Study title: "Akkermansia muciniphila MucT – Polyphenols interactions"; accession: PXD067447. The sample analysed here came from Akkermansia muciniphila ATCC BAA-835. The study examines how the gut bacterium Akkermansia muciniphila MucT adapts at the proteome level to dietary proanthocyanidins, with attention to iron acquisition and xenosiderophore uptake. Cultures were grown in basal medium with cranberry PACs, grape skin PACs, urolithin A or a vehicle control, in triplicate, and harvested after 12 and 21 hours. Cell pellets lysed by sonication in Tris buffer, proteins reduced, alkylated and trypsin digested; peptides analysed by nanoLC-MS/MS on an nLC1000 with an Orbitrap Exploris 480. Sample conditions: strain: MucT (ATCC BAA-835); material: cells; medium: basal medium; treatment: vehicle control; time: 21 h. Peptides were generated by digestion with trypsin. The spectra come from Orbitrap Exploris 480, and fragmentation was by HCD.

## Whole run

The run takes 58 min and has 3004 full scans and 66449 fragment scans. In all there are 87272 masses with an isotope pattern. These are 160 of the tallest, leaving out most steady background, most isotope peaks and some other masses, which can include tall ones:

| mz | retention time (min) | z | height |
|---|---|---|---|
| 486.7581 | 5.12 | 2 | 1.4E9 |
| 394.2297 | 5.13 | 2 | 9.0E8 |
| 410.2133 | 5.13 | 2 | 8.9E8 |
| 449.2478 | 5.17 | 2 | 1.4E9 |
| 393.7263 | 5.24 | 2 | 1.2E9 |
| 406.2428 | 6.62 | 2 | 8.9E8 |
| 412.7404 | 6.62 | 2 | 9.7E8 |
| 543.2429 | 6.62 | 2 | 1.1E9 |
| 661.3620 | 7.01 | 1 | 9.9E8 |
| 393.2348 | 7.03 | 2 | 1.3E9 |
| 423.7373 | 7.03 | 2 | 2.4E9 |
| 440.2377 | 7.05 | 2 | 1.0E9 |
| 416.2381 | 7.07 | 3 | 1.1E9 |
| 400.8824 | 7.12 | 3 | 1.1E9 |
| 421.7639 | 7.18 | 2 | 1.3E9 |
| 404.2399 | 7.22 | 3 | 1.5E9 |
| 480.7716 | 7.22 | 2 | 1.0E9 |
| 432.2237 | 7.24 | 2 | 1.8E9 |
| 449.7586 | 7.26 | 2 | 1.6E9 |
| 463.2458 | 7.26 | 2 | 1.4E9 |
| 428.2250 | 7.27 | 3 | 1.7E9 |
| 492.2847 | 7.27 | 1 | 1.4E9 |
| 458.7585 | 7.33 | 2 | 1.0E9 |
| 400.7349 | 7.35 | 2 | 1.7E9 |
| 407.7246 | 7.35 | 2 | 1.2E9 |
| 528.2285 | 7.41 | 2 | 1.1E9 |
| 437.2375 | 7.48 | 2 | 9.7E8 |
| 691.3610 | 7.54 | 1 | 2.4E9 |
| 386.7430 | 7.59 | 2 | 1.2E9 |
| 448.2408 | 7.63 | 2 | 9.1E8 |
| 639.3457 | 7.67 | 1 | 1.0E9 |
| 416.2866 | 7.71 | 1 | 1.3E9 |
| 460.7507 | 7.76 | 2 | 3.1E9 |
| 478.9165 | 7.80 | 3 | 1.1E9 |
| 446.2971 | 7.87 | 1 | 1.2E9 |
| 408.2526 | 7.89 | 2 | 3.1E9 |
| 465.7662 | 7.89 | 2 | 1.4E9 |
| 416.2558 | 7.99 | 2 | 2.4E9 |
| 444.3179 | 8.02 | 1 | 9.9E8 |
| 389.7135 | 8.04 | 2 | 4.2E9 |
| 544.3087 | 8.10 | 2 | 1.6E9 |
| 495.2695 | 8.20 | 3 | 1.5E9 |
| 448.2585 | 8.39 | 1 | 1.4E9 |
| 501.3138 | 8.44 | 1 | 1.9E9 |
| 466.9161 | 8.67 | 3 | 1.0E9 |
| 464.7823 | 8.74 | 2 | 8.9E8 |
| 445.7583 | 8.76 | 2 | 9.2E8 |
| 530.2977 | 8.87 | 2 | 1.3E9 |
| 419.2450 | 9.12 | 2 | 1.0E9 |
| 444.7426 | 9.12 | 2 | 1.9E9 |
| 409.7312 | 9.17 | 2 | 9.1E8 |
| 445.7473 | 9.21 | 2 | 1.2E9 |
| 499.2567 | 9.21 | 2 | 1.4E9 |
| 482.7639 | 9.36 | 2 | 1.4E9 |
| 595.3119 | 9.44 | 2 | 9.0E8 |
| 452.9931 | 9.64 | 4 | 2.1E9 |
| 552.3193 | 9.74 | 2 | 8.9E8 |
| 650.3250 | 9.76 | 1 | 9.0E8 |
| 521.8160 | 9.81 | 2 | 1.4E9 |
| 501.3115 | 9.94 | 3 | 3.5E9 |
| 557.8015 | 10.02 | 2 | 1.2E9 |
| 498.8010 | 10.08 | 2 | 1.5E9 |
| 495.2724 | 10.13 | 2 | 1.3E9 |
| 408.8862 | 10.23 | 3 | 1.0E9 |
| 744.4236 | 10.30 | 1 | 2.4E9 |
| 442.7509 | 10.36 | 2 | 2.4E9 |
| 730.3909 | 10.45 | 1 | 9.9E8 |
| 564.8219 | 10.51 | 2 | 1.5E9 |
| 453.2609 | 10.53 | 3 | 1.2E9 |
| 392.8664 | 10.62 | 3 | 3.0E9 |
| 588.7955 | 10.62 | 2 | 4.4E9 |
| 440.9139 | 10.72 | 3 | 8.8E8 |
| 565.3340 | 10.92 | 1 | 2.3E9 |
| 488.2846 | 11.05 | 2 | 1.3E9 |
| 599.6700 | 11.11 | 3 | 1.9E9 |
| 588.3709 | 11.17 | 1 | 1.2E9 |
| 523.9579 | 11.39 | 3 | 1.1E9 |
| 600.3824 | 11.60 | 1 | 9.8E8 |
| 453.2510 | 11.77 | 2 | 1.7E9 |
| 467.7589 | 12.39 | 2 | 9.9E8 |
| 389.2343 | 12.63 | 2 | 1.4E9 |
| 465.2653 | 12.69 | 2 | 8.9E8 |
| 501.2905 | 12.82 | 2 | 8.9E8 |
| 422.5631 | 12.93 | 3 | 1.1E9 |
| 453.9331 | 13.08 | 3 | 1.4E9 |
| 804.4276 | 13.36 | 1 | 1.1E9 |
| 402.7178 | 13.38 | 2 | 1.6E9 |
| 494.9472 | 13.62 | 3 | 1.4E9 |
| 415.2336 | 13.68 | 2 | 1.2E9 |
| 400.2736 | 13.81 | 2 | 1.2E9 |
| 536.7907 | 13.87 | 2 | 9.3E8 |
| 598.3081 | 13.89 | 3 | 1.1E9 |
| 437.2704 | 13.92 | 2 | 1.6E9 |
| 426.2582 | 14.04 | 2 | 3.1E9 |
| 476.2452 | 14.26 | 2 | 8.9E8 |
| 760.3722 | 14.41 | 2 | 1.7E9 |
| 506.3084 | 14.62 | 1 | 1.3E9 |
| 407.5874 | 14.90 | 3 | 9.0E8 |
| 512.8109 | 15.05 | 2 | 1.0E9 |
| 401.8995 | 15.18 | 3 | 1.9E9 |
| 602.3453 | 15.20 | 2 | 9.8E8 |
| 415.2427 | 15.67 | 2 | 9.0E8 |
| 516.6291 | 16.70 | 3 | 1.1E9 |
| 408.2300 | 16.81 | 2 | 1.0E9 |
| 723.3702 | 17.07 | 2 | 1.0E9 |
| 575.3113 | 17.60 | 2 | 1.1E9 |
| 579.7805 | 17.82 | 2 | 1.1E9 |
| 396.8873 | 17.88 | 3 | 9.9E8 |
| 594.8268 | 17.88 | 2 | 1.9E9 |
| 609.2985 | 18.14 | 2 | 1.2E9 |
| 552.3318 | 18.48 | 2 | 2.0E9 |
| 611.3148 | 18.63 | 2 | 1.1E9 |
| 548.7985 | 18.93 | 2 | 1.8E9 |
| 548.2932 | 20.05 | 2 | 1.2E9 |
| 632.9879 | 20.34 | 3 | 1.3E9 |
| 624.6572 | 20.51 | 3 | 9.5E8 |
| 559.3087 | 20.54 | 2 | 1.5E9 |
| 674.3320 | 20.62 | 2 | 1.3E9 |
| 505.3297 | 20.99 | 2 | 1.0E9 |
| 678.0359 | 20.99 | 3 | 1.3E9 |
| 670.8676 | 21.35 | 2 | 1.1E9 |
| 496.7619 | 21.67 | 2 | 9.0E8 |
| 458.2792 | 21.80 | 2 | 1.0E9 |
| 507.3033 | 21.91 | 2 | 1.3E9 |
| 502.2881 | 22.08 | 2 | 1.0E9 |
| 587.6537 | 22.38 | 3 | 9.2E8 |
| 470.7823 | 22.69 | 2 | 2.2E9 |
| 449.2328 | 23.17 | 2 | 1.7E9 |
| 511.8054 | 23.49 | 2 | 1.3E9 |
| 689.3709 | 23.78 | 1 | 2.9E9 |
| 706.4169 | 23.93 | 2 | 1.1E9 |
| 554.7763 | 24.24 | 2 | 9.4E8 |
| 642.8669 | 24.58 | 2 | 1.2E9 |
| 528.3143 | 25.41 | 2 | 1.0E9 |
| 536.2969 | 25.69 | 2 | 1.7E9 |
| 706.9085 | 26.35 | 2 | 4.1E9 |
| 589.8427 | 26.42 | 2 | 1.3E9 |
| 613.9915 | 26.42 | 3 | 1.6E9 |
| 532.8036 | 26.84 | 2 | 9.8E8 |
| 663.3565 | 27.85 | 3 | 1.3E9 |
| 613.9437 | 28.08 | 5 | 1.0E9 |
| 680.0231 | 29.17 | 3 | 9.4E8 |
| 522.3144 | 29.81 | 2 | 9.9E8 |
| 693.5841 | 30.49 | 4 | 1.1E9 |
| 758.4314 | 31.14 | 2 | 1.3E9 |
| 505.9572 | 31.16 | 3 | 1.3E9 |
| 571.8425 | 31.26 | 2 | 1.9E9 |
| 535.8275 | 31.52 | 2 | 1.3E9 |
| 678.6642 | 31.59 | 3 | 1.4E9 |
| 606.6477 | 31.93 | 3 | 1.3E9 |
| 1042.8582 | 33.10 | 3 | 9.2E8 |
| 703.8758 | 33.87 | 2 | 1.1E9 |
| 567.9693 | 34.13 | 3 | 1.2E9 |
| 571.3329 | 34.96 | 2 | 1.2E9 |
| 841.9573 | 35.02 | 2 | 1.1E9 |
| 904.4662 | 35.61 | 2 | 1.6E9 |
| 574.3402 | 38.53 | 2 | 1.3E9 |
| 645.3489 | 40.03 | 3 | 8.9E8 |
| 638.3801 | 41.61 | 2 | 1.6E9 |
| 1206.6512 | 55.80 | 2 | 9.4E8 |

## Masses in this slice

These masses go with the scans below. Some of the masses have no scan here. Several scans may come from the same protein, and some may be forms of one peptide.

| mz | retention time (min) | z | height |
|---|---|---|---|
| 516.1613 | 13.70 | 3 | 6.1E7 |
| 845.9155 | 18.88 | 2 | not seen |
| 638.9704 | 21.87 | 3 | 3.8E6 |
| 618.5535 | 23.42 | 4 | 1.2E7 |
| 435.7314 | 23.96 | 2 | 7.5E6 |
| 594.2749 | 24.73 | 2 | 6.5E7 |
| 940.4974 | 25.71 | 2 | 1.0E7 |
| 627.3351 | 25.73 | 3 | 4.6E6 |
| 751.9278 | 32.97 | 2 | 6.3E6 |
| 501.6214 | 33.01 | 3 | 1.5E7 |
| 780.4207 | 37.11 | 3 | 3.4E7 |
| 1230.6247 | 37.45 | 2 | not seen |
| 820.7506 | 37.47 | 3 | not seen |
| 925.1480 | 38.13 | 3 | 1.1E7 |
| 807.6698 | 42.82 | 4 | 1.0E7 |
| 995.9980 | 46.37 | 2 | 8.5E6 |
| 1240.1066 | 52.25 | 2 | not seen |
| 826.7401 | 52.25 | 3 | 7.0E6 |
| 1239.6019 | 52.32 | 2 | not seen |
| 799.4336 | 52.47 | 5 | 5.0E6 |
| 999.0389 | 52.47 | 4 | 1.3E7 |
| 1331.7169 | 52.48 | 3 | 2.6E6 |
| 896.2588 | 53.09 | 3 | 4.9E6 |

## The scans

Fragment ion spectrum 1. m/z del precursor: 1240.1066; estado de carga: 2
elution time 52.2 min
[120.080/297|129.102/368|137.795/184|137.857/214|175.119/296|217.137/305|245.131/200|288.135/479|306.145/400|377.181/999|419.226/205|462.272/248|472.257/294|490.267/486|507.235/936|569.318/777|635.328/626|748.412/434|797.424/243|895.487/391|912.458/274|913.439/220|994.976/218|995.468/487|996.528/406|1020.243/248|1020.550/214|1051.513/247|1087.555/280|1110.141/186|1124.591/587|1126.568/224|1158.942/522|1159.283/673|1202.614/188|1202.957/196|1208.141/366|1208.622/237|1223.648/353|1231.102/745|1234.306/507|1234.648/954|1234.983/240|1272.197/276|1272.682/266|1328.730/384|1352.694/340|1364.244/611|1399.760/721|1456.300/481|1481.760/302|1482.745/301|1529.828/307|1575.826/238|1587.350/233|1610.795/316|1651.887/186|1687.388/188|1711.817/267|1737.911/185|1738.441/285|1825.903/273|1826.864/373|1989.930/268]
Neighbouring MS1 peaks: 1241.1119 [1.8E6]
Explained peaks: F immonium (120.080), y1 (175.119), b3-H2O (288.135), b3 (306.145), b4 (377.181), SFAL internal (419.226), a5 (462.272), b5-H2O (472.257), b5 (490.267), y4 (507.235), y5 (635.328), y6 (748.412), y7 (895.487), y15 2+ (913.439), y16 2+ (994.976), y8 (996.528), y17 2+ (1051.513), y9 (1124.591), y10 (1223.648), precursor-NH3 2+ (1231.102), y11 (1352.694), y12 (1481.760), y13 (1610.795), y14 (1711.817), y15 (1825.903), b16-NH3 (1826.864)
Likeliest peptide: ASFALYNTEEEVQTFLKSMNR picked at isotope +1
Confidence: 90%
From: Cysteine desulfurase (Amuc_0193, B2UM88)

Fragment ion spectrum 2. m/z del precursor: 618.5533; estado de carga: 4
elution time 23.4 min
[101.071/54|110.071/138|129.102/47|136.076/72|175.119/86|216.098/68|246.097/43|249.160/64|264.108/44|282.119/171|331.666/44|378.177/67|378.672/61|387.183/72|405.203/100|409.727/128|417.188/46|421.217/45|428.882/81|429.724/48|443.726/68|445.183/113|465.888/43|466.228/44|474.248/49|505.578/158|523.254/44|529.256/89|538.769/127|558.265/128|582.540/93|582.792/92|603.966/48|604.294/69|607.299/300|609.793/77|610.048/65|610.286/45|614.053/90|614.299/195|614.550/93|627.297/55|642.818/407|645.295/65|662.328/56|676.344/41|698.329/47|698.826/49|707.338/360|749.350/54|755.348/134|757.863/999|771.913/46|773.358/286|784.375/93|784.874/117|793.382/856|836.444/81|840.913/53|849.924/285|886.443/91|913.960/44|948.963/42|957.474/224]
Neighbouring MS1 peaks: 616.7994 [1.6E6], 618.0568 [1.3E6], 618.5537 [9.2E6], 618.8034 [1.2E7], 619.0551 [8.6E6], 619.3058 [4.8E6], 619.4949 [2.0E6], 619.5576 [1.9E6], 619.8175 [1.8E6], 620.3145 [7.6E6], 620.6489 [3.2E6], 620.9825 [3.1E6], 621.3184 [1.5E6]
Explained peaks: Q immonium (101.071), H immonium (110.071), Y immonium (136.076), y1 (175.119), SQ internal (216.098), b3-H2O (264.108), b3 (282.119), b7-H2O 2+ (378.177), b7-NH3 2+ (378.672), b7 2+ (387.183), y10 3+ (405.203), y7 2+ (409.727), a4 (417.188), y11 3+ (428.882), b8 2+ (443.726), b4 (445.183), b13 3+ (465.888), y8 2+ (474.248), y13 3+ (505.578), y14 3+ (529.256), y9 2+ (538.769), b5 (558.265), y20 4+ (582.540), y20 4+ isotope (582.792), y21 4+ (604.294), y10 2+ (607.299), precursor-H2O 4+ (614.053), precursor-NH3 4+ (614.299), precursor-NH3 4+ isotope (614.550), y11 2+ (642.818), b6 (645.295), y18 3+ (676.344), b13 2+ (698.329), y12-NH3 2+ (698.826), y12 2+ (707.338), y13-NH3 2+ (749.350), b7-H2O (755.348), y13 2+ (757.863), b7 (773.358), y14-H2O 2+ (784.375), y14-NH3 2+ (784.874), y14 2+ (793.382), y15-H2O 2+ (840.913), y15 2+ (849.924), b8 (886.443), y16 2+ (913.960), b9 (957.474)
Likeliest peptide: GSHYLSQLATEAHEESRETVAR
Confidence: 99%
From: Cysteine desulfurase (Amuc_0193, B2UM88)

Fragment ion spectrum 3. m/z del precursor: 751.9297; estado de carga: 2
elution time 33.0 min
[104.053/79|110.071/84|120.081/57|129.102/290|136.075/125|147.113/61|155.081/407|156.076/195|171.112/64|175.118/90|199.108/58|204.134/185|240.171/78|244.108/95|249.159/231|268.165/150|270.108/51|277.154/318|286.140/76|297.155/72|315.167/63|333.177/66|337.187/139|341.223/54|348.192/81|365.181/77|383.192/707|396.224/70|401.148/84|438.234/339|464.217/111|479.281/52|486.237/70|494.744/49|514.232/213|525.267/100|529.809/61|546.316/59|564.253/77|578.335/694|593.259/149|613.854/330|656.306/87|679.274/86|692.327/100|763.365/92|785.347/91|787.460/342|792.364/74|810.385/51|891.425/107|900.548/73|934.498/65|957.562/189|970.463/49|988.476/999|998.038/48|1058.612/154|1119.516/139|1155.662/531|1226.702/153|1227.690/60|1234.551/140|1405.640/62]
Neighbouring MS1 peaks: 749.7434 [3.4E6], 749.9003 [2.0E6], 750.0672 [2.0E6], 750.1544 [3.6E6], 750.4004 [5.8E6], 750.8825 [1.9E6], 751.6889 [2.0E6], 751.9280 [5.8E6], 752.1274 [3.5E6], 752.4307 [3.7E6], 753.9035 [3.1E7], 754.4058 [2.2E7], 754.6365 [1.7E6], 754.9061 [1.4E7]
Explained peaks: Y immonium (136.075), y1 (175.118), a2 (249.159), b2 (277.154), b3 (348.192), y9 2+ (479.281), y10 2+ (529.809), y4 (546.316), y11 2+ (578.335), y12 2+ (613.854), y7 (787.460), y8 (900.548), y9 (957.562), y10 (1058.612), y11 (1155.662), y12 (1226.702)
Likeliest peptide: LYAPTGIGALWGKR
Confidence: 99%
From: Cysteine desulfurase (Amuc_0193, B2UM88)

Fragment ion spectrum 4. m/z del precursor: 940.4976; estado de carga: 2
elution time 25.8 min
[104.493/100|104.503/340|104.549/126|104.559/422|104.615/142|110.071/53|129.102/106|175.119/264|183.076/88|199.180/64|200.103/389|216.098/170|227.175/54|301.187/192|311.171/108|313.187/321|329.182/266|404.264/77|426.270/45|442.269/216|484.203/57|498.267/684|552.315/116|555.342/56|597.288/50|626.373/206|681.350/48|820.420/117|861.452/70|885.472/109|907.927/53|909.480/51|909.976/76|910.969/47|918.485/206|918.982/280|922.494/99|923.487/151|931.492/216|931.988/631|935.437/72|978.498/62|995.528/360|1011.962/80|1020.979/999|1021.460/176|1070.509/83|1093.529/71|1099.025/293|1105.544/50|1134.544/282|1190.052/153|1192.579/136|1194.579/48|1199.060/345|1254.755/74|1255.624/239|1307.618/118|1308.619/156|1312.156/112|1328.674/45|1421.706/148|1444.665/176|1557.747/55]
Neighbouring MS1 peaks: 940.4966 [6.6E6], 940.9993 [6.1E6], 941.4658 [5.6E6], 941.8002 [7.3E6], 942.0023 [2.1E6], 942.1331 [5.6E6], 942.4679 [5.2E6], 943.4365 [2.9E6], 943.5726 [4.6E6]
Explained peaks: y1 (175.119), b2 (216.098), a3 (301.187), b3-H2O (311.171), b3 (329.182), b4 (442.269), y8 2+ (498.267), y4 (552.315), b5 (555.342), y5 (681.350), y6-NH3 (820.420), b8 (885.472), precursor-H2O 2+ (931.492), precursor-NH3 2+ (931.988), y8-NH3 (978.498), y8 (995.528), y9-NH3 (1093.529), y10-NH3 (1194.579), y11-H2O (1307.618), y11-NH3 (1308.619), b12 (1328.674), y12-NH3 (1421.706)
Likeliest peptide: NTLILNTDGTREIYTR
Confidence: 99%
From: Lipocalin-like domain-containing protein (Amuc_1202, B2URE2)
Probably co-isolated: AQLIEAGVPEEQIHDSGLDTAEDTKR [z=3] - b2 (200.103), b3 (313.187), y3 (404.264), b4 (426.270), y8 (935.437), y10 (1105.544), y11 (1192.579), y13 (1444.665), y14 (1557.747)

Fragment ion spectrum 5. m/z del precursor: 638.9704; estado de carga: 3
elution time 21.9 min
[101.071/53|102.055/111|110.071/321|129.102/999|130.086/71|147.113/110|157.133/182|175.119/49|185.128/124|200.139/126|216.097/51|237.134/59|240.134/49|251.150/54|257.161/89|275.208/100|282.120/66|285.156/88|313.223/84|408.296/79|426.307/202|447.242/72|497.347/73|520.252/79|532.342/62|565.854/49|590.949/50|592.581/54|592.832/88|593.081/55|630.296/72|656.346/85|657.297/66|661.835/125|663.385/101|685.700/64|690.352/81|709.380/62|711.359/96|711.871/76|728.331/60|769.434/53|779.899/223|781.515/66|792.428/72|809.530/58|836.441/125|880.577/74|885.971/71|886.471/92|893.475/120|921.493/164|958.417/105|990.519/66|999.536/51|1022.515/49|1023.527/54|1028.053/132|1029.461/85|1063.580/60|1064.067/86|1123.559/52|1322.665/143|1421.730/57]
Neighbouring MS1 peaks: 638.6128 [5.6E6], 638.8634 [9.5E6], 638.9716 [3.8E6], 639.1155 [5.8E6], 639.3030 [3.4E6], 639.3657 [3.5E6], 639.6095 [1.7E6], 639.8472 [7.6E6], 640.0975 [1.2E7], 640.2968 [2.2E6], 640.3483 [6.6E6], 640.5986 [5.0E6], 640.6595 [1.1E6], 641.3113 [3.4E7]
Explained peaks: Q immonium (101.071), E immonium (102.055), H immonium (110.071), y1 (175.119), b3 (282.120), y15 3+ (590.949), y5 (657.297), y6 (728.331), y8 (958.417), y9 (1029.461)
Likeliest peptide: GSHYLSQLATEAHEESR
Confidence: 90%
From: Cysteine desulfurase (Amuc_0193, B2UM88)
Probably co-isolated: LAKLAGGVAVIHVGAATETEMKEKK [z=4] - y1 (147.113), b2 (185.128), y2 (275.208), b3 (313.223), b4 (426.307), b5 (497.347), y4 (532.342), y5 (663.385), y6 (792.428), y7 (893.475), y8 (1022.515), y9 (1123.559), y12 (1322.665), y13 (1421.730)

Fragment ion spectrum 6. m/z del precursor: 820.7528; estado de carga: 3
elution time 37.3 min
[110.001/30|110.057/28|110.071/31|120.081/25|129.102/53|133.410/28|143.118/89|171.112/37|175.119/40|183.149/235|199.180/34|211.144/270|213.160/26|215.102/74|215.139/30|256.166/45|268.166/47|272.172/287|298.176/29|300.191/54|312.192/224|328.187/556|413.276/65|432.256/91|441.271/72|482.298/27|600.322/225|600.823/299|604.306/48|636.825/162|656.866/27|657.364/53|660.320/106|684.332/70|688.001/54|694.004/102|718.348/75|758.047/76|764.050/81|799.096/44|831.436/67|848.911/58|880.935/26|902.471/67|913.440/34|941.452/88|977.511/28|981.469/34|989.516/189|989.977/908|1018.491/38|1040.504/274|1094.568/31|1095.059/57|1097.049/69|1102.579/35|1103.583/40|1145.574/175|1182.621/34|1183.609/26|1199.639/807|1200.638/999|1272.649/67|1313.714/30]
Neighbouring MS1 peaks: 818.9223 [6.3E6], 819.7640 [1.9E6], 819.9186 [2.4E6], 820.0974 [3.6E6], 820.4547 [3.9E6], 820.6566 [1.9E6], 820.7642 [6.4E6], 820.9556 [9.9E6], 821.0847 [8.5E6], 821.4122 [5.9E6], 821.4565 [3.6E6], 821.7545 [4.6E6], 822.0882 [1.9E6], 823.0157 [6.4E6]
Explained peaks: a2 (143.118), b2 (171.112), y1 (175.119), b3 (268.166), y2 (272.172), LSP internal (298.176), PLT internal (312.192), b5 (482.298), y11 2+ (684.332), y20 3+ (764.050), y14 2+ (848.911), y16 2+ (941.452), y17-NH3 2+ (981.469), y17 2+ (989.977), y18 2+ (1040.504), y19 2+ (1097.049), y20 2+ (1145.574)
Likeliest peptide: AVPLTPGQTLDMEAYRNMLSPR
Confidence: 90%
From: Cysteine desulfurase (Amuc_0193, B2UM88)
Probably co-isolated: VDIIPISALNGDGISR [z=2] - b2 (215.102), b3 (328.187), y4 (432.256), b4 (441.271), y6 (604.306), y7 (718.348), y8 (831.436), y9 (902.471), y11 (1102.579), y12 (1199.639)

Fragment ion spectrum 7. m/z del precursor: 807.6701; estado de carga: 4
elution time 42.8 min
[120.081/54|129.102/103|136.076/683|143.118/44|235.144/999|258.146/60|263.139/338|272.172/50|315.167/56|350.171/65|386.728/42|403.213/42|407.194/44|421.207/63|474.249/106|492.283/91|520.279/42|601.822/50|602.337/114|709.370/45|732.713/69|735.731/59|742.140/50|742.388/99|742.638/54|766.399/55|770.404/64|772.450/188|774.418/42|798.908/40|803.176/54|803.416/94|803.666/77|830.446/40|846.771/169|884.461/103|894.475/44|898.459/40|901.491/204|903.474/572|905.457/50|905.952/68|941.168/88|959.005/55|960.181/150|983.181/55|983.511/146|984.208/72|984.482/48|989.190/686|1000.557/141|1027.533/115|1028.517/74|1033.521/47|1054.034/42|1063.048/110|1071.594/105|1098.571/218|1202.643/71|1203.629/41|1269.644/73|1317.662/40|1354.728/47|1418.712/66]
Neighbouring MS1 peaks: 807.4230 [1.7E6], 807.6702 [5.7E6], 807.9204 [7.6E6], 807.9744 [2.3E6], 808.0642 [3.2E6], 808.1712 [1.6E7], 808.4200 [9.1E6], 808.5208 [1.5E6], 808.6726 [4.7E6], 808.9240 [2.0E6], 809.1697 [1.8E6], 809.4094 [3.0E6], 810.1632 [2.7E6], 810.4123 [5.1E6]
Explained peaks: Y immonium (136.076), a2 (235.144), SGL internal (258.146), b2 (263.139), y2 (272.172), SGLG internal (315.167), b3 (350.171), y7 2+ (386.728), y3 (403.213), b4 (407.194), y4 (474.249), a5 (492.283), b5 (520.279), y11 2+ (601.822), y5 (602.337), y20 3+ (732.713), y28 4+ (742.140), y28 4+ isotope (742.388), y28 4+ 2nd isotope (742.638), y14 2+ (766.399), y21 3+ (770.404), y7 (772.450), precursor-H2O 4+ (803.176), precursor-NH3 4+ (803.416), precursor-NH3 4+ isotope (803.666), y15 2+ (830.446), y23 3+ (846.771), y24 3+ (884.461), y16 2+ (894.475), y8 (901.491), y25 3+ (903.474), y26 3+ (941.168), y17 2+ (959.005), y27 3+ (960.181), y28 3+ (989.190), y9 (1000.557), y18 2+ (1027.533), y19-H2O 2+ (1054.034), y19 2+ (1063.048), y10 (1071.594), y20 2+ (1098.571), y11 (1202.643), y22-NH3 2+ (1203.629), y23 2+ (1269.644), y12 (1317.662), y13 (1418.712)
Likeliest peptide: YVSGLGLDNIAAHEQKLTDMAVEGLKAMPR
Confidence: 99%
From: Cysteine desulfurase (Amuc_0193, B2UM88)

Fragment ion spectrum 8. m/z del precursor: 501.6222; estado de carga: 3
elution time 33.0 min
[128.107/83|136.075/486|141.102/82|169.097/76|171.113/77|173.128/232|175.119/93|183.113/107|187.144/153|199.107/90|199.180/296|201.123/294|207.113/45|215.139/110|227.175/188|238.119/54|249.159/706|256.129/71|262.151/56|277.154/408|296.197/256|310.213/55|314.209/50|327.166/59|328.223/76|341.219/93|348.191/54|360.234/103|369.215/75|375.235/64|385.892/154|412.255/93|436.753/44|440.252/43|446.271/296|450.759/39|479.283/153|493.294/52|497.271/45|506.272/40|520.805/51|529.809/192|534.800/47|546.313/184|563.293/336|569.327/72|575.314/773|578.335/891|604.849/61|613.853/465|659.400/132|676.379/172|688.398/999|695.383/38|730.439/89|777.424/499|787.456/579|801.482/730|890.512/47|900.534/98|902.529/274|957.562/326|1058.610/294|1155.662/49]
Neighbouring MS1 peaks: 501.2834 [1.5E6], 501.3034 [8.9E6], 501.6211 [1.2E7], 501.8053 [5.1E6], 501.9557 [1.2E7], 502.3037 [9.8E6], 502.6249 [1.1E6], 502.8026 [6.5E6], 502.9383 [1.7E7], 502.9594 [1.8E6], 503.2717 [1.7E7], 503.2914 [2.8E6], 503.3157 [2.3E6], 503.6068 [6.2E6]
The same neutral mass as scan 3, in a different charge state and at about the same time. Recurring here: scan 3's y8, y9, y9 2+, y10, y10 2+, y11, y11 2+ and y12 2+.
Explained peaks: Y immonium (136.075), AP-CO internal (141.102), AP internal (169.097), GI internal (171.113), y1 (175.119), PT internal (199.107), PTG-H2O internal (238.119), a2 (249.159), PTG internal (256.129), b2 (277.154), APTG internal (327.166), b3 (348.191), y3 (360.234), PTGI internal (369.215), y11 3+ (385.892), y9 2+ (479.283), PTGIGA internal (497.271), y10-H2O 2+ (520.805), y10 2+ (529.809), y4 (546.313), y11-H2O 2+ (569.327), y11 2+ (578.335), y12-H2O 2+ (604.849), y12 2+ (613.853), y5 (659.400), y13 2+ (695.383), y6 (730.439), y7 (787.456), y8 (900.534), y9 (957.562), y10 (1058.610), y11 (1155.662)
Likeliest peptide: LYAPTGIGALWGKR
Confidence: 99%
From: Cysteine desulfurase (Amuc_0193, B2UM88)
Probably co-isolated: VTILEAISR [z=2] - b2 (201.123), y2 (262.151), b3 (314.209), y3 (375.235), y4 (446.271), y5 (575.314), y6 (688.398), y7 (801.482), y8 (902.529)

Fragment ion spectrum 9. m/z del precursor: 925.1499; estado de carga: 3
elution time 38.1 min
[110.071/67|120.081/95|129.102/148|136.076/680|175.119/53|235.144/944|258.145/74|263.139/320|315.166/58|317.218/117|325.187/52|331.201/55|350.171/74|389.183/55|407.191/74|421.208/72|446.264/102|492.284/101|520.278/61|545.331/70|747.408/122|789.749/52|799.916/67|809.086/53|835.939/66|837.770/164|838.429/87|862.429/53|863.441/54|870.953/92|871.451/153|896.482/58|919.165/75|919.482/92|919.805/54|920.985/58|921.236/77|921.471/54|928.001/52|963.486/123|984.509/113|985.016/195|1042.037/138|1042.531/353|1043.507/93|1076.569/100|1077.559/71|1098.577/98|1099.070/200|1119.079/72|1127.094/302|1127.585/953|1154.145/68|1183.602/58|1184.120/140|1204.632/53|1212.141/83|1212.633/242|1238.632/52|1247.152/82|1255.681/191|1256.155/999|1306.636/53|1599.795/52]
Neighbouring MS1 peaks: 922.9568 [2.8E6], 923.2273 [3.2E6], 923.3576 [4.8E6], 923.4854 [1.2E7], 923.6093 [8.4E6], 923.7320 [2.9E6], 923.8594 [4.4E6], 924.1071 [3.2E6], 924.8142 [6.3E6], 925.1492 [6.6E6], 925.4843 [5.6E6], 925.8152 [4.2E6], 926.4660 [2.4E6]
Relative to scan 7, this peptide measures about 454.22 Da lighter. Recurring here: that scan's b2, b3, b4 and b5. Moved by the same mass, divided by the ion's charge: that scan's y23 2+ to 1042.531 (y19 2+ here), y28 3+ to 837.770 (y24 3+ here).
Explained peaks: H immonium (110.071), y1-H2O (129.102), Y immonium (136.076), a2 (235.144), SGL internal (258.145), b2 (263.139), SGLG internal (315.166), y3 (317.218), b3 (350.171), b4-H2O (389.183), b4 (407.191), y4 (446.264), a5 (492.284), b5 (520.278), y5 (545.331), y7 (747.408), y14 2+ (799.916), y24 3+ (837.770), y8 (862.429), y16 2+ (870.953), y16 2+ isotope (871.451), precursor-NH3 3+ (919.482), y9 (963.486), y18 2+ (985.016), y19 2+ (1042.531), y10 (1076.569), y20 2+ (1099.070), y21-NH3 2+ (1119.079), y21 2+ (1127.585), y22 2+ (1184.120), y23 2+ (1212.633), y24-H2O 2+ (1247.152), y24 2+ (1256.155)
Likeliest peptide: YVSGLGLDN(deam)IAAHEQKLTDMAVEGLK
Confidence: 70%
Alternatives: YVSGLGLDNIAAHEQ(deam)KLTDMAVEGLK (15%); YVSGLGLDNIAAHEQKLTDMAVEGLK picked at isotope +1 (5%)
The extra dalton could be deamidation or an isotope peak.
From: Cysteine desulfurase (Amuc_0193, B2UM88)

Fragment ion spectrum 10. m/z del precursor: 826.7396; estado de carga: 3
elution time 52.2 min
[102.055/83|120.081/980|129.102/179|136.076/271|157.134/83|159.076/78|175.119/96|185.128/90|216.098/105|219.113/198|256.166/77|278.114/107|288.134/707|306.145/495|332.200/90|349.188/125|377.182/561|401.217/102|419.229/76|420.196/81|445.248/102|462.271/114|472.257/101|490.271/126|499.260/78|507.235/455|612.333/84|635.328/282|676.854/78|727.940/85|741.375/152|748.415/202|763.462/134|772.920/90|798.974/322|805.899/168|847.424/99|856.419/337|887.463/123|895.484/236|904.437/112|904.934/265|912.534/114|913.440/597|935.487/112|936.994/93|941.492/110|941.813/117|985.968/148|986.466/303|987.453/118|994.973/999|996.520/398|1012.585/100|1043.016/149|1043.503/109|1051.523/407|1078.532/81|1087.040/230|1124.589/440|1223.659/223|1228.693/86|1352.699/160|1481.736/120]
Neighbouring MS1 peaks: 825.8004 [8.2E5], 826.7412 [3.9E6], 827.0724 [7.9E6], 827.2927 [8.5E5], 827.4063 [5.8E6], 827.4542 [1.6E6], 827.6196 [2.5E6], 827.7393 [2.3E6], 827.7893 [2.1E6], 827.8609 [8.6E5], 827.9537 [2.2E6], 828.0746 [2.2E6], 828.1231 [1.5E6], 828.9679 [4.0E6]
Explained peaks: E immonium (102.055), F immonium (120.081), Y immonium (136.076), AL-CO internal (157.134), b2 (159.076), y1 (175.119), AL internal (185.128), NT internal (216.098), FA internal (219.113), YN internal (278.114), b3-H2O (288.134), b3 (306.145), FAL internal (332.200), a4 (349.188), b4 (377.182), SFAL internal (419.229), a5 (462.271), b5-H2O (472.257), b5 (490.271), y4 (507.235), y10 2+ (612.333), y5 (635.328), y11 2+ (676.854), y12 2+ (741.375), y6 (748.415), y13 2+ (805.899), y14 2+ (856.419), y7 (895.484), y15-H2O 2+ (904.437), y15-NH3 2+ (904.934), y15 2+ (913.440), y16-H2O 2+ (985.968), y16-NH3 2+ (986.466), y16 2+ (994.973), y17 2+ (1051.523), y18 2+ (1087.040), y9 (1124.589), y10 (1223.659), y11 (1352.699), y12 (1481.736)
Likeliest peptide: ASFALYNTEEEVQTFLKSMNR
Confidence: 99%
From: Cysteine desulfurase (Amuc_0193, B2UM88)

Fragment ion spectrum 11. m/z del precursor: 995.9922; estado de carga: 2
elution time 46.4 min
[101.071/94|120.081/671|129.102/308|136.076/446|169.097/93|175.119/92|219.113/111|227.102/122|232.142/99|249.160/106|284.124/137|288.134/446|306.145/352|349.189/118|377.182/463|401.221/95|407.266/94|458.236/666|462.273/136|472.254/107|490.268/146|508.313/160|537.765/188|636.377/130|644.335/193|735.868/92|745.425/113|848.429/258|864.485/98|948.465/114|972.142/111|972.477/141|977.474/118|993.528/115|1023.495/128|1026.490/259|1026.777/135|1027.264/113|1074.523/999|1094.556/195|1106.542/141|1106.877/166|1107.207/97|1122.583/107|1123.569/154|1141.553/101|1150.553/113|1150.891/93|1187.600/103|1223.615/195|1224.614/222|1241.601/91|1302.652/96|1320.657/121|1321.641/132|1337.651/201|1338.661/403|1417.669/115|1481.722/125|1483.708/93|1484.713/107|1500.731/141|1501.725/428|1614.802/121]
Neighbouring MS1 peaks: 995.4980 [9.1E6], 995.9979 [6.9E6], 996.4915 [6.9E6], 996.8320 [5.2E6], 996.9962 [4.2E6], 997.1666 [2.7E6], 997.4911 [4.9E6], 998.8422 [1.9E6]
Compared with scan 10, this peptide measures about 487.23 Da lighter. Recurring here: that scan's b3, b4 and b5.
Explained peaks: Q immonium (101.071), F immonium (120.081), y1-H2O (129.102), Y immonium (136.076), b3-H2O (288.134), b3 (306.145), a4 (349.189), b4 (377.182), y3 (407.266), a5 (462.273), b5-H2O (472.254), b5 (490.268), y4 (508.313), y5 (636.377), y7 (864.485), y8 (993.528), y9 (1122.583), y10 (1223.615), y10 isotope (1224.614), y11-H2O (1320.657), y11-NH3 (1321.641), y11 (1338.661), y12-H2O (1483.708), y12-H2O isotope (1484.713), y12 (1501.725), y13 (1614.802)
Likeliest peptide: ASFALYN(deam)TEEEVQTFLK
Confidence: 80%
Alternatives: ASFALYNTEEEVQTFLK picked at isotope +1 (15%)
The extra dalton could be deamidation or an isotope peak.
From: Cysteine desulfurase (Amuc_0193, B2UM88)

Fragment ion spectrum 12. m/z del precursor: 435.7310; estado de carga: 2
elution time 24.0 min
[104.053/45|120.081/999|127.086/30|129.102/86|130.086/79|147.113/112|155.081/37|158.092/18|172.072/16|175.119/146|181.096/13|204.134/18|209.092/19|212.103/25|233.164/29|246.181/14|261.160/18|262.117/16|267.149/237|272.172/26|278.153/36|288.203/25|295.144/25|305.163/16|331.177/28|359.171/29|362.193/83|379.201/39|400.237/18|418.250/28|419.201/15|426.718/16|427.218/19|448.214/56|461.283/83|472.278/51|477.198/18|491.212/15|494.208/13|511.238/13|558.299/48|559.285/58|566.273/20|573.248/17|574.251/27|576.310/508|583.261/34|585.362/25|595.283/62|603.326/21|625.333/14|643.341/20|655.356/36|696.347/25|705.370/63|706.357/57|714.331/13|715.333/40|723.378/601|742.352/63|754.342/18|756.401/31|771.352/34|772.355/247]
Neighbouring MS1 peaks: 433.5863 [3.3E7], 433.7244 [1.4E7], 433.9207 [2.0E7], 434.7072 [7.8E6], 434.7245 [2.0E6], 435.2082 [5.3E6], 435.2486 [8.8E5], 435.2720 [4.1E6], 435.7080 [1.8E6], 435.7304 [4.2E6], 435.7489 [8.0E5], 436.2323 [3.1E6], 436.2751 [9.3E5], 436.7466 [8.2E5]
Explained peaks: no assignments
Likeliest peptide: not identified

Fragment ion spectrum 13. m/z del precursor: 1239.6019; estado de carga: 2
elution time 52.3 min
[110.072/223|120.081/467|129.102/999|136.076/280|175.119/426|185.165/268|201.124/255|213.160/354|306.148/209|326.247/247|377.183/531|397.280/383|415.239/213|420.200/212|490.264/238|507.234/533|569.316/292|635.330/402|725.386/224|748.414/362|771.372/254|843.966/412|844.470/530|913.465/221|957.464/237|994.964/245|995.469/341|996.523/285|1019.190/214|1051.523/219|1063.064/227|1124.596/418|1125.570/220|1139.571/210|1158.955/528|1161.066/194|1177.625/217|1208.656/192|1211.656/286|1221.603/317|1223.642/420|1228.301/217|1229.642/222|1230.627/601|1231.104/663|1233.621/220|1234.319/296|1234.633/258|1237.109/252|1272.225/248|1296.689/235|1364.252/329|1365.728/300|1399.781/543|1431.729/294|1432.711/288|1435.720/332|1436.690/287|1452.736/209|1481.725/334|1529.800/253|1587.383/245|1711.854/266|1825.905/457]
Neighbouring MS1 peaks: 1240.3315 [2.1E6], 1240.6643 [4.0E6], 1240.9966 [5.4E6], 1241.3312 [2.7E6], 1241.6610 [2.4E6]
Same neutral mass as scan 10, in a different charge state and at about the same time. The peaks in common include that scan's y4, y5, y6, y9, y10, y12, y16 2+ and y17 2+.
Explained peaks: F immonium (120.081), Y immonium (136.076), y1 (175.119), b3 (306.148), b4 (377.183), y3 (420.200), b5 (490.264), y4 (507.234), y5 (635.330), y6 (748.414), y16 2+ (994.964), y16 2+ isotope (995.469), y8 (996.523), y17 2+ (1051.523), y9 (1124.596), y10 (1223.642), precursor-NH3 2+ (1231.104), y12 (1481.725), y14 (1711.854), y15 (1825.905)
Likeliest peptide: ASFALYNTEEEVQTFLKSMNR
Confidence: 99%
From: Cysteine desulfurase (Amuc_0193, B2UM88)

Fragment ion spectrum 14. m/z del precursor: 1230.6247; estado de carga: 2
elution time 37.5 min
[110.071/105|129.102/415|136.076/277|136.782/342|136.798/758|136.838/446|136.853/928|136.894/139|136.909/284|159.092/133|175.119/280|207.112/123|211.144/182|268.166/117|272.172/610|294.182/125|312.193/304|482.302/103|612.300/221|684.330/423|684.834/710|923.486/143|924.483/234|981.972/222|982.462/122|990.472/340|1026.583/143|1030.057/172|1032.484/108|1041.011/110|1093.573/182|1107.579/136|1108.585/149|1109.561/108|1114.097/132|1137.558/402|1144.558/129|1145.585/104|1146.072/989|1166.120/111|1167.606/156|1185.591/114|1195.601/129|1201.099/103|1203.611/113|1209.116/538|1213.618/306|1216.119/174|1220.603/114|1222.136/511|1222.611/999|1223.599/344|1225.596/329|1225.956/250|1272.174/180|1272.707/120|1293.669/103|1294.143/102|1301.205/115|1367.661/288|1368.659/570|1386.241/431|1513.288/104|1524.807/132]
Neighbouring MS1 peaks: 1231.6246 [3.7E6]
Same neutral mass as scan 6, in a different charge state and at about the same time. Shared peaks include scan 6's b3, b5, y1, y2, y11 2+ and y20 2+.
Explained peaks: Y immonium (136.076), y1 (175.119), b3 (268.166), y2 (272.172), b5 (482.302), y11 2+ (684.330), b11 (1093.573), y9 (1107.579), y9 isotope (1108.585), y20 2+ (1145.585), y11 (1367.661)
Likeliest peptide: AVPLTPGQTLDMEAYRNMLSPR
Confidence: 90%
From: Cysteine desulfurase (Amuc_0193, B2UM88)

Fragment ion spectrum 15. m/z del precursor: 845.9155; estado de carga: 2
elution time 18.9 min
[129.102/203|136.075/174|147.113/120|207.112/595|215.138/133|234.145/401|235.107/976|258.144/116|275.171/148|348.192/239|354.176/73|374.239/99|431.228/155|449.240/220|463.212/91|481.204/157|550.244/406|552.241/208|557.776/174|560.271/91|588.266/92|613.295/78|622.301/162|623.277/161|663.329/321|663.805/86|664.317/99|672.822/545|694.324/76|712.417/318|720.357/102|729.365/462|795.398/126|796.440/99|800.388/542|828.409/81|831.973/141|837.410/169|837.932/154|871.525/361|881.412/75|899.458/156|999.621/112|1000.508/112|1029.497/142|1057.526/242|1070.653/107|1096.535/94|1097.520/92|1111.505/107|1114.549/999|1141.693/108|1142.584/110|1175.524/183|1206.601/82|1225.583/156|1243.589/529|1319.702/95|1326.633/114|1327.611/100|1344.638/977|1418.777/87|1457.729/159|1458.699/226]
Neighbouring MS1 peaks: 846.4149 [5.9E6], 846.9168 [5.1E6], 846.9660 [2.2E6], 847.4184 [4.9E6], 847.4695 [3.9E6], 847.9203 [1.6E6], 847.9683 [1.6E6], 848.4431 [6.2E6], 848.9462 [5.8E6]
Explained peaks: no assignments
Likeliest peptide: unidentified

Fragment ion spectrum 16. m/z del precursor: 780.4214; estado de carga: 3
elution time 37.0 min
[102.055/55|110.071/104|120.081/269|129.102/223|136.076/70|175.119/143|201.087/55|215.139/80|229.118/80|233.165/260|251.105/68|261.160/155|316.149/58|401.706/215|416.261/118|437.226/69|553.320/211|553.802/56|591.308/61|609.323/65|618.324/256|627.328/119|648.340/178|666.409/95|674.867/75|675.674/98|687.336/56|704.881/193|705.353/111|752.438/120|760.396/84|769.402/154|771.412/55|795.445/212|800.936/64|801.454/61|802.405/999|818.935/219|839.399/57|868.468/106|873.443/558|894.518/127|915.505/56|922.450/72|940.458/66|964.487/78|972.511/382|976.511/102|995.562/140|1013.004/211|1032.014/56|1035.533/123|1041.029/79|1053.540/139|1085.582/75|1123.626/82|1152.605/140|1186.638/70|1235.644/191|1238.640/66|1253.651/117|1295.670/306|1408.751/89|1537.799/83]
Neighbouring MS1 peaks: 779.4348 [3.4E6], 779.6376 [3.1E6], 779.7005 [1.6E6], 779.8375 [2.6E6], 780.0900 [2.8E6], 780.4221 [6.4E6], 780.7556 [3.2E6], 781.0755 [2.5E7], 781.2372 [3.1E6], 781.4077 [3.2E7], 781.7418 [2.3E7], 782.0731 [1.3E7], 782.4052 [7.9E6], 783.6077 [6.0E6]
Explained peaks: no assignments
Likeliest peptide: no reliable match
Some peaks fit a peptide that may have been co-isolated: LFESEVVEIGDQTVEIHGIAR [z=3] - y1 (175.119), b2 (261.160), y4 (416.261), y5 (553.320), y6 (666.409), y7 (795.445), y8 (894.518), y9 (995.562), y10 (1123.626), y12 (1295.670), y13 (1408.751), y14 (1537.799)

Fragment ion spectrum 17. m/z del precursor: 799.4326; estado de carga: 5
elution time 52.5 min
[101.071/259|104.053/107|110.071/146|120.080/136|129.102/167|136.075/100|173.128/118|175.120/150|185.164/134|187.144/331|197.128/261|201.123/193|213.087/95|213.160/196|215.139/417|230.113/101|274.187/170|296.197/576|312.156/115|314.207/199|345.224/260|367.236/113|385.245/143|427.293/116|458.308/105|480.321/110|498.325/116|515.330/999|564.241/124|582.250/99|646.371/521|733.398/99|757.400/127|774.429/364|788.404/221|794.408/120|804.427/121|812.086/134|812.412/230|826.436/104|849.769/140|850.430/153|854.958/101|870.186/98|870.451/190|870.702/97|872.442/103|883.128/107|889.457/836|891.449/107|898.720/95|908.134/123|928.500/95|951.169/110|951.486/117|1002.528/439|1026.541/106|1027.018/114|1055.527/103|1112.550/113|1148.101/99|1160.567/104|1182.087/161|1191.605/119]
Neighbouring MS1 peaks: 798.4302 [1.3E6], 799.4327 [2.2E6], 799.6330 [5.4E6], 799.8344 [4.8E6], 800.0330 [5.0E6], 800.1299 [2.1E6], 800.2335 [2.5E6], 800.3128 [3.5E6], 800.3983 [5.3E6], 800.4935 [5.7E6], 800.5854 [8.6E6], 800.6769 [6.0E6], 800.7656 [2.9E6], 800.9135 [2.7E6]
Explained peaks: Q immonium (101.071), M immonium (104.053), H immonium (110.071), Y immonium (136.075), TV-CO internal (173.128), y1 (175.120), VL-CO internal (185.164), a2 (187.144), b2-H2O (197.128), TV internal (201.123), PD internal (213.087), VL internal (213.160), b2 (215.139), y2 (274.187), b3-H2O (296.197), PDV internal (312.156), b3 (314.207), y3 (345.224), TVLA internal (385.245), b4 (427.293), y4 (458.308), b5-H2O (480.321), b5 (498.325), y5 (515.330), y6 (646.371), y7-NH3 (757.400), y7 (774.429), y8 (889.457)
Likeliest peptide: LTVLAPDVPHSAVVSVLAEGVHHYDLGTLLDQMGIAVR
Confidence: 90%
From: Cysteine desulfurase (Amuc_0193, B2UM88)

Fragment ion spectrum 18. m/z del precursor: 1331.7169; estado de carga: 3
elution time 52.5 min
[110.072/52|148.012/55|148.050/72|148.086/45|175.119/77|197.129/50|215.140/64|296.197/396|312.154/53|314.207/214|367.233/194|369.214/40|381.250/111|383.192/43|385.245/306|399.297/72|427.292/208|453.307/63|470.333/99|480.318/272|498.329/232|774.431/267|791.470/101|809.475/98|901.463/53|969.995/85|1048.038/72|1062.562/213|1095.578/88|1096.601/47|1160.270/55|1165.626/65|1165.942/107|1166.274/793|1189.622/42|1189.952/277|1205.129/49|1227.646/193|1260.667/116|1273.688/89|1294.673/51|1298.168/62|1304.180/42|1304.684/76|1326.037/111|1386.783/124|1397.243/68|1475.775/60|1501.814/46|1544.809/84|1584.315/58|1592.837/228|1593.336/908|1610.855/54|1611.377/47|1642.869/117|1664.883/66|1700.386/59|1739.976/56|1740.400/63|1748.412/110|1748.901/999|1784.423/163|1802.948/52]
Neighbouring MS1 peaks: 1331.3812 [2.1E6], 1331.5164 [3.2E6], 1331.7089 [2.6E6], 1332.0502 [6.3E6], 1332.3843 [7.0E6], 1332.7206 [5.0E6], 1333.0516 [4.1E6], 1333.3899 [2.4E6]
Same neutral mass as scan 17, in a different charge state and at about the same time. Shared peaks include that scan's b2, b3, b4, b5, y1 and y7.
Explained peaks: H immonium (110.072), y1 (175.119), b2-H2O (197.129), b2 (215.140), b3-H2O (296.197), PDV internal (312.154), b3 (314.207), VLAP internal (381.250), APDV internal (383.192), TVLA internal (385.245), a4 (399.297), b4 (427.292), a5 (470.333), b5-H2O (480.318), b5 (498.329), y7 (774.431), b8-H2O (791.470), b8 (809.475), y16 2+ (901.463), y17 2+ (969.995), y19 2+ (1048.038), b22 2+ (1096.601), y12 (1273.688), b25 2+ (1304.180), b25 2+ isotope (1304.684), precursor-NH3 3+ (1326.037), y13 (1386.783), y28 2+ (1475.775), y14 (1501.814), y30-NH3 2+ (1584.315), y30 2+ (1592.837), y15 (1664.883), y33 2+ (1748.412)
Likeliest peptide: LTVLAPDVPHSAVVSVLAEGVHHYDLGTLLDQMGIAVR
Confidence: 90%
From: Cysteine desulfurase (Amuc_0193, B2UM88)

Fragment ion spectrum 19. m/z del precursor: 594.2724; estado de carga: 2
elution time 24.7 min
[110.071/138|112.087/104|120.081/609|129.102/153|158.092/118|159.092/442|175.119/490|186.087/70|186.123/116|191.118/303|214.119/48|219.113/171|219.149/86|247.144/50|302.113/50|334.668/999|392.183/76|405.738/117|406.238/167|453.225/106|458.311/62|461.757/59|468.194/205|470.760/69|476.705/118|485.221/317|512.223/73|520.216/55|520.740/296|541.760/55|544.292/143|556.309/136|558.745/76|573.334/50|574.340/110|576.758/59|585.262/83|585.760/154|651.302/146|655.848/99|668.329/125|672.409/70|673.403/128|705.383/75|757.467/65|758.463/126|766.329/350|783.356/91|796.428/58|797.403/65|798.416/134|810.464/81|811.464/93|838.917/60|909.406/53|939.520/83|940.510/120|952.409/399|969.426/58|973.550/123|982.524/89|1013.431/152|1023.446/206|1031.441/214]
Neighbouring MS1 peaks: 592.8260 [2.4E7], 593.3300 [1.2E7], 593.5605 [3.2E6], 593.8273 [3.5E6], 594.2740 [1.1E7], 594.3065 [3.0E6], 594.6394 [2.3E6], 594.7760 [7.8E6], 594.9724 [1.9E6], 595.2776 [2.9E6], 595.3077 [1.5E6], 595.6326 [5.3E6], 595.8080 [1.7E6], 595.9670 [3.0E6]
Explained peaks: no assignments
Likeliest peptide: not identified

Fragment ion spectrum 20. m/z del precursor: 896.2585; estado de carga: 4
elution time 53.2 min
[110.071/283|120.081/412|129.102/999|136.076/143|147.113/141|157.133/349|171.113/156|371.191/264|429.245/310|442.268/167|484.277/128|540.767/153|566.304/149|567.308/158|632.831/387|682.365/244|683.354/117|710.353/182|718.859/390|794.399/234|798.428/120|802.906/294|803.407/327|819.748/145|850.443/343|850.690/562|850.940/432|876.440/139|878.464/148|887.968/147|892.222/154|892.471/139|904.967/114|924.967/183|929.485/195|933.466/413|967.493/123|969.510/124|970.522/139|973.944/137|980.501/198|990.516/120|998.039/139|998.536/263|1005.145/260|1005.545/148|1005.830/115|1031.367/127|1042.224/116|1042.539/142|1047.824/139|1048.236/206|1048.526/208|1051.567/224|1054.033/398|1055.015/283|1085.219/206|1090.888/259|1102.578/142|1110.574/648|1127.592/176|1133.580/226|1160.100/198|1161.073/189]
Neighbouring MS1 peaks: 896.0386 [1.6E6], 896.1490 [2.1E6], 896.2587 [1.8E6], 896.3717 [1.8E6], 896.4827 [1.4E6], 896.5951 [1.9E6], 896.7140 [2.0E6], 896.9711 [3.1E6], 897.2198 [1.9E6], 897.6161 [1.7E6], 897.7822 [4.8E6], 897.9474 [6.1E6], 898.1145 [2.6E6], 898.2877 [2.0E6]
Explained peaks: no assignments
Likeliest peptide: none found

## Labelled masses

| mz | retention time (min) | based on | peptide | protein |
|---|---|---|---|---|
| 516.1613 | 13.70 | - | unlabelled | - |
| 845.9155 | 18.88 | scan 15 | unlabelled | - |
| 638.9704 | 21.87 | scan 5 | GSHYLSQLATEAHEESR | Cysteine desulfurase (B2UM88) |
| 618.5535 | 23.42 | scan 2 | GSHYLSQLATEAHEESRETVAR | Cysteine desulfurase (B2UM88) |
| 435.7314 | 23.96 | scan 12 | unlabelled | - |
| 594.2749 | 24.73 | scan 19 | unlabelled | - |
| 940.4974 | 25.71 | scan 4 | NTLILNTDGTREIYTR | Lipocalin-like domain-containing protein (B2URE2) |
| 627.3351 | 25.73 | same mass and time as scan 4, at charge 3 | NTLILNTDGTREIYTR | Lipocalin-like domain-containing protein (B2URE2) |
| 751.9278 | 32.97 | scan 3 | LYAPTGIGALWGKR | Cysteine desulfurase (B2UM88) |
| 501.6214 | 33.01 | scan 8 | LYAPTGIGALWGKR | Cysteine desulfurase (B2UM88) |
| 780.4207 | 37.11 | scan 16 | unlabelled | - |
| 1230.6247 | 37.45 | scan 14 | AVPLTPGQTLDMEAYRNMLSPR | Cysteine desulfurase (B2UM88) |
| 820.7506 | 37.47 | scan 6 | AVPLTPGQTLDMEAYRNMLSPR | Cysteine desulfurase (B2UM88) |
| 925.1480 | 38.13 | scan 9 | YVSGLGLDN(deam)IAAHEQKLTDMAVEGLK (uncertain) | Cysteine desulfurase (B2UM88) |
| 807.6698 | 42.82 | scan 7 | YVSGLGLDNIAAHEQKLTDMAVEGLKAMPR | Cysteine desulfurase (B2UM88) |
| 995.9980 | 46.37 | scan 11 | ASFALYN(deam)TEEEVQTFLK (uncertain) | Cysteine desulfurase (B2UM88) |
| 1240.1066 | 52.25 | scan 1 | ASFALYNTEEEVQTFLKSMNR picked at isotope +1 | Cysteine desulfurase (B2UM88) |
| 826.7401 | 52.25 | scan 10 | ASFALYNTEEEVQTFLKSMNR | Cysteine desulfurase (B2UM88) |
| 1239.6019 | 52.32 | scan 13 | ASFALYNTEEEVQTFLKSMNR | Cysteine desulfurase (B2UM88) |
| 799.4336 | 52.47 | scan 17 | LTVLAPDVPHSAVVSVLAEGVHHYDLGTLLDQMGIAVR | Cysteine desulfurase (B2UM88) |
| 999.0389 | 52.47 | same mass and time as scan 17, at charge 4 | LTVLAPDVPHSAVVSVLAEGVHHYDLGTLLDQMGIAVR | Cysteine desulfurase (B2UM88) |
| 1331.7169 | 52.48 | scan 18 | LTVLAPDVPHSAVVSVLAEGVHHYDLGTLLDQMGIAVR | Cysteine desulfurase (B2UM88) |
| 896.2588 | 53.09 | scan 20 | unlabelled | - |

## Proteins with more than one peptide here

- Scans 1, 2, 3, 5, 6, 7, 8, 9, 10, 11, 13, 14, 17 and 18: 9 peptides of Cysteine desulfurase (Amuc_0193, B2UM88). These scans cover residues 56-77, 143-164, 229-242, 294-361 and 382-402 of its 408 residues.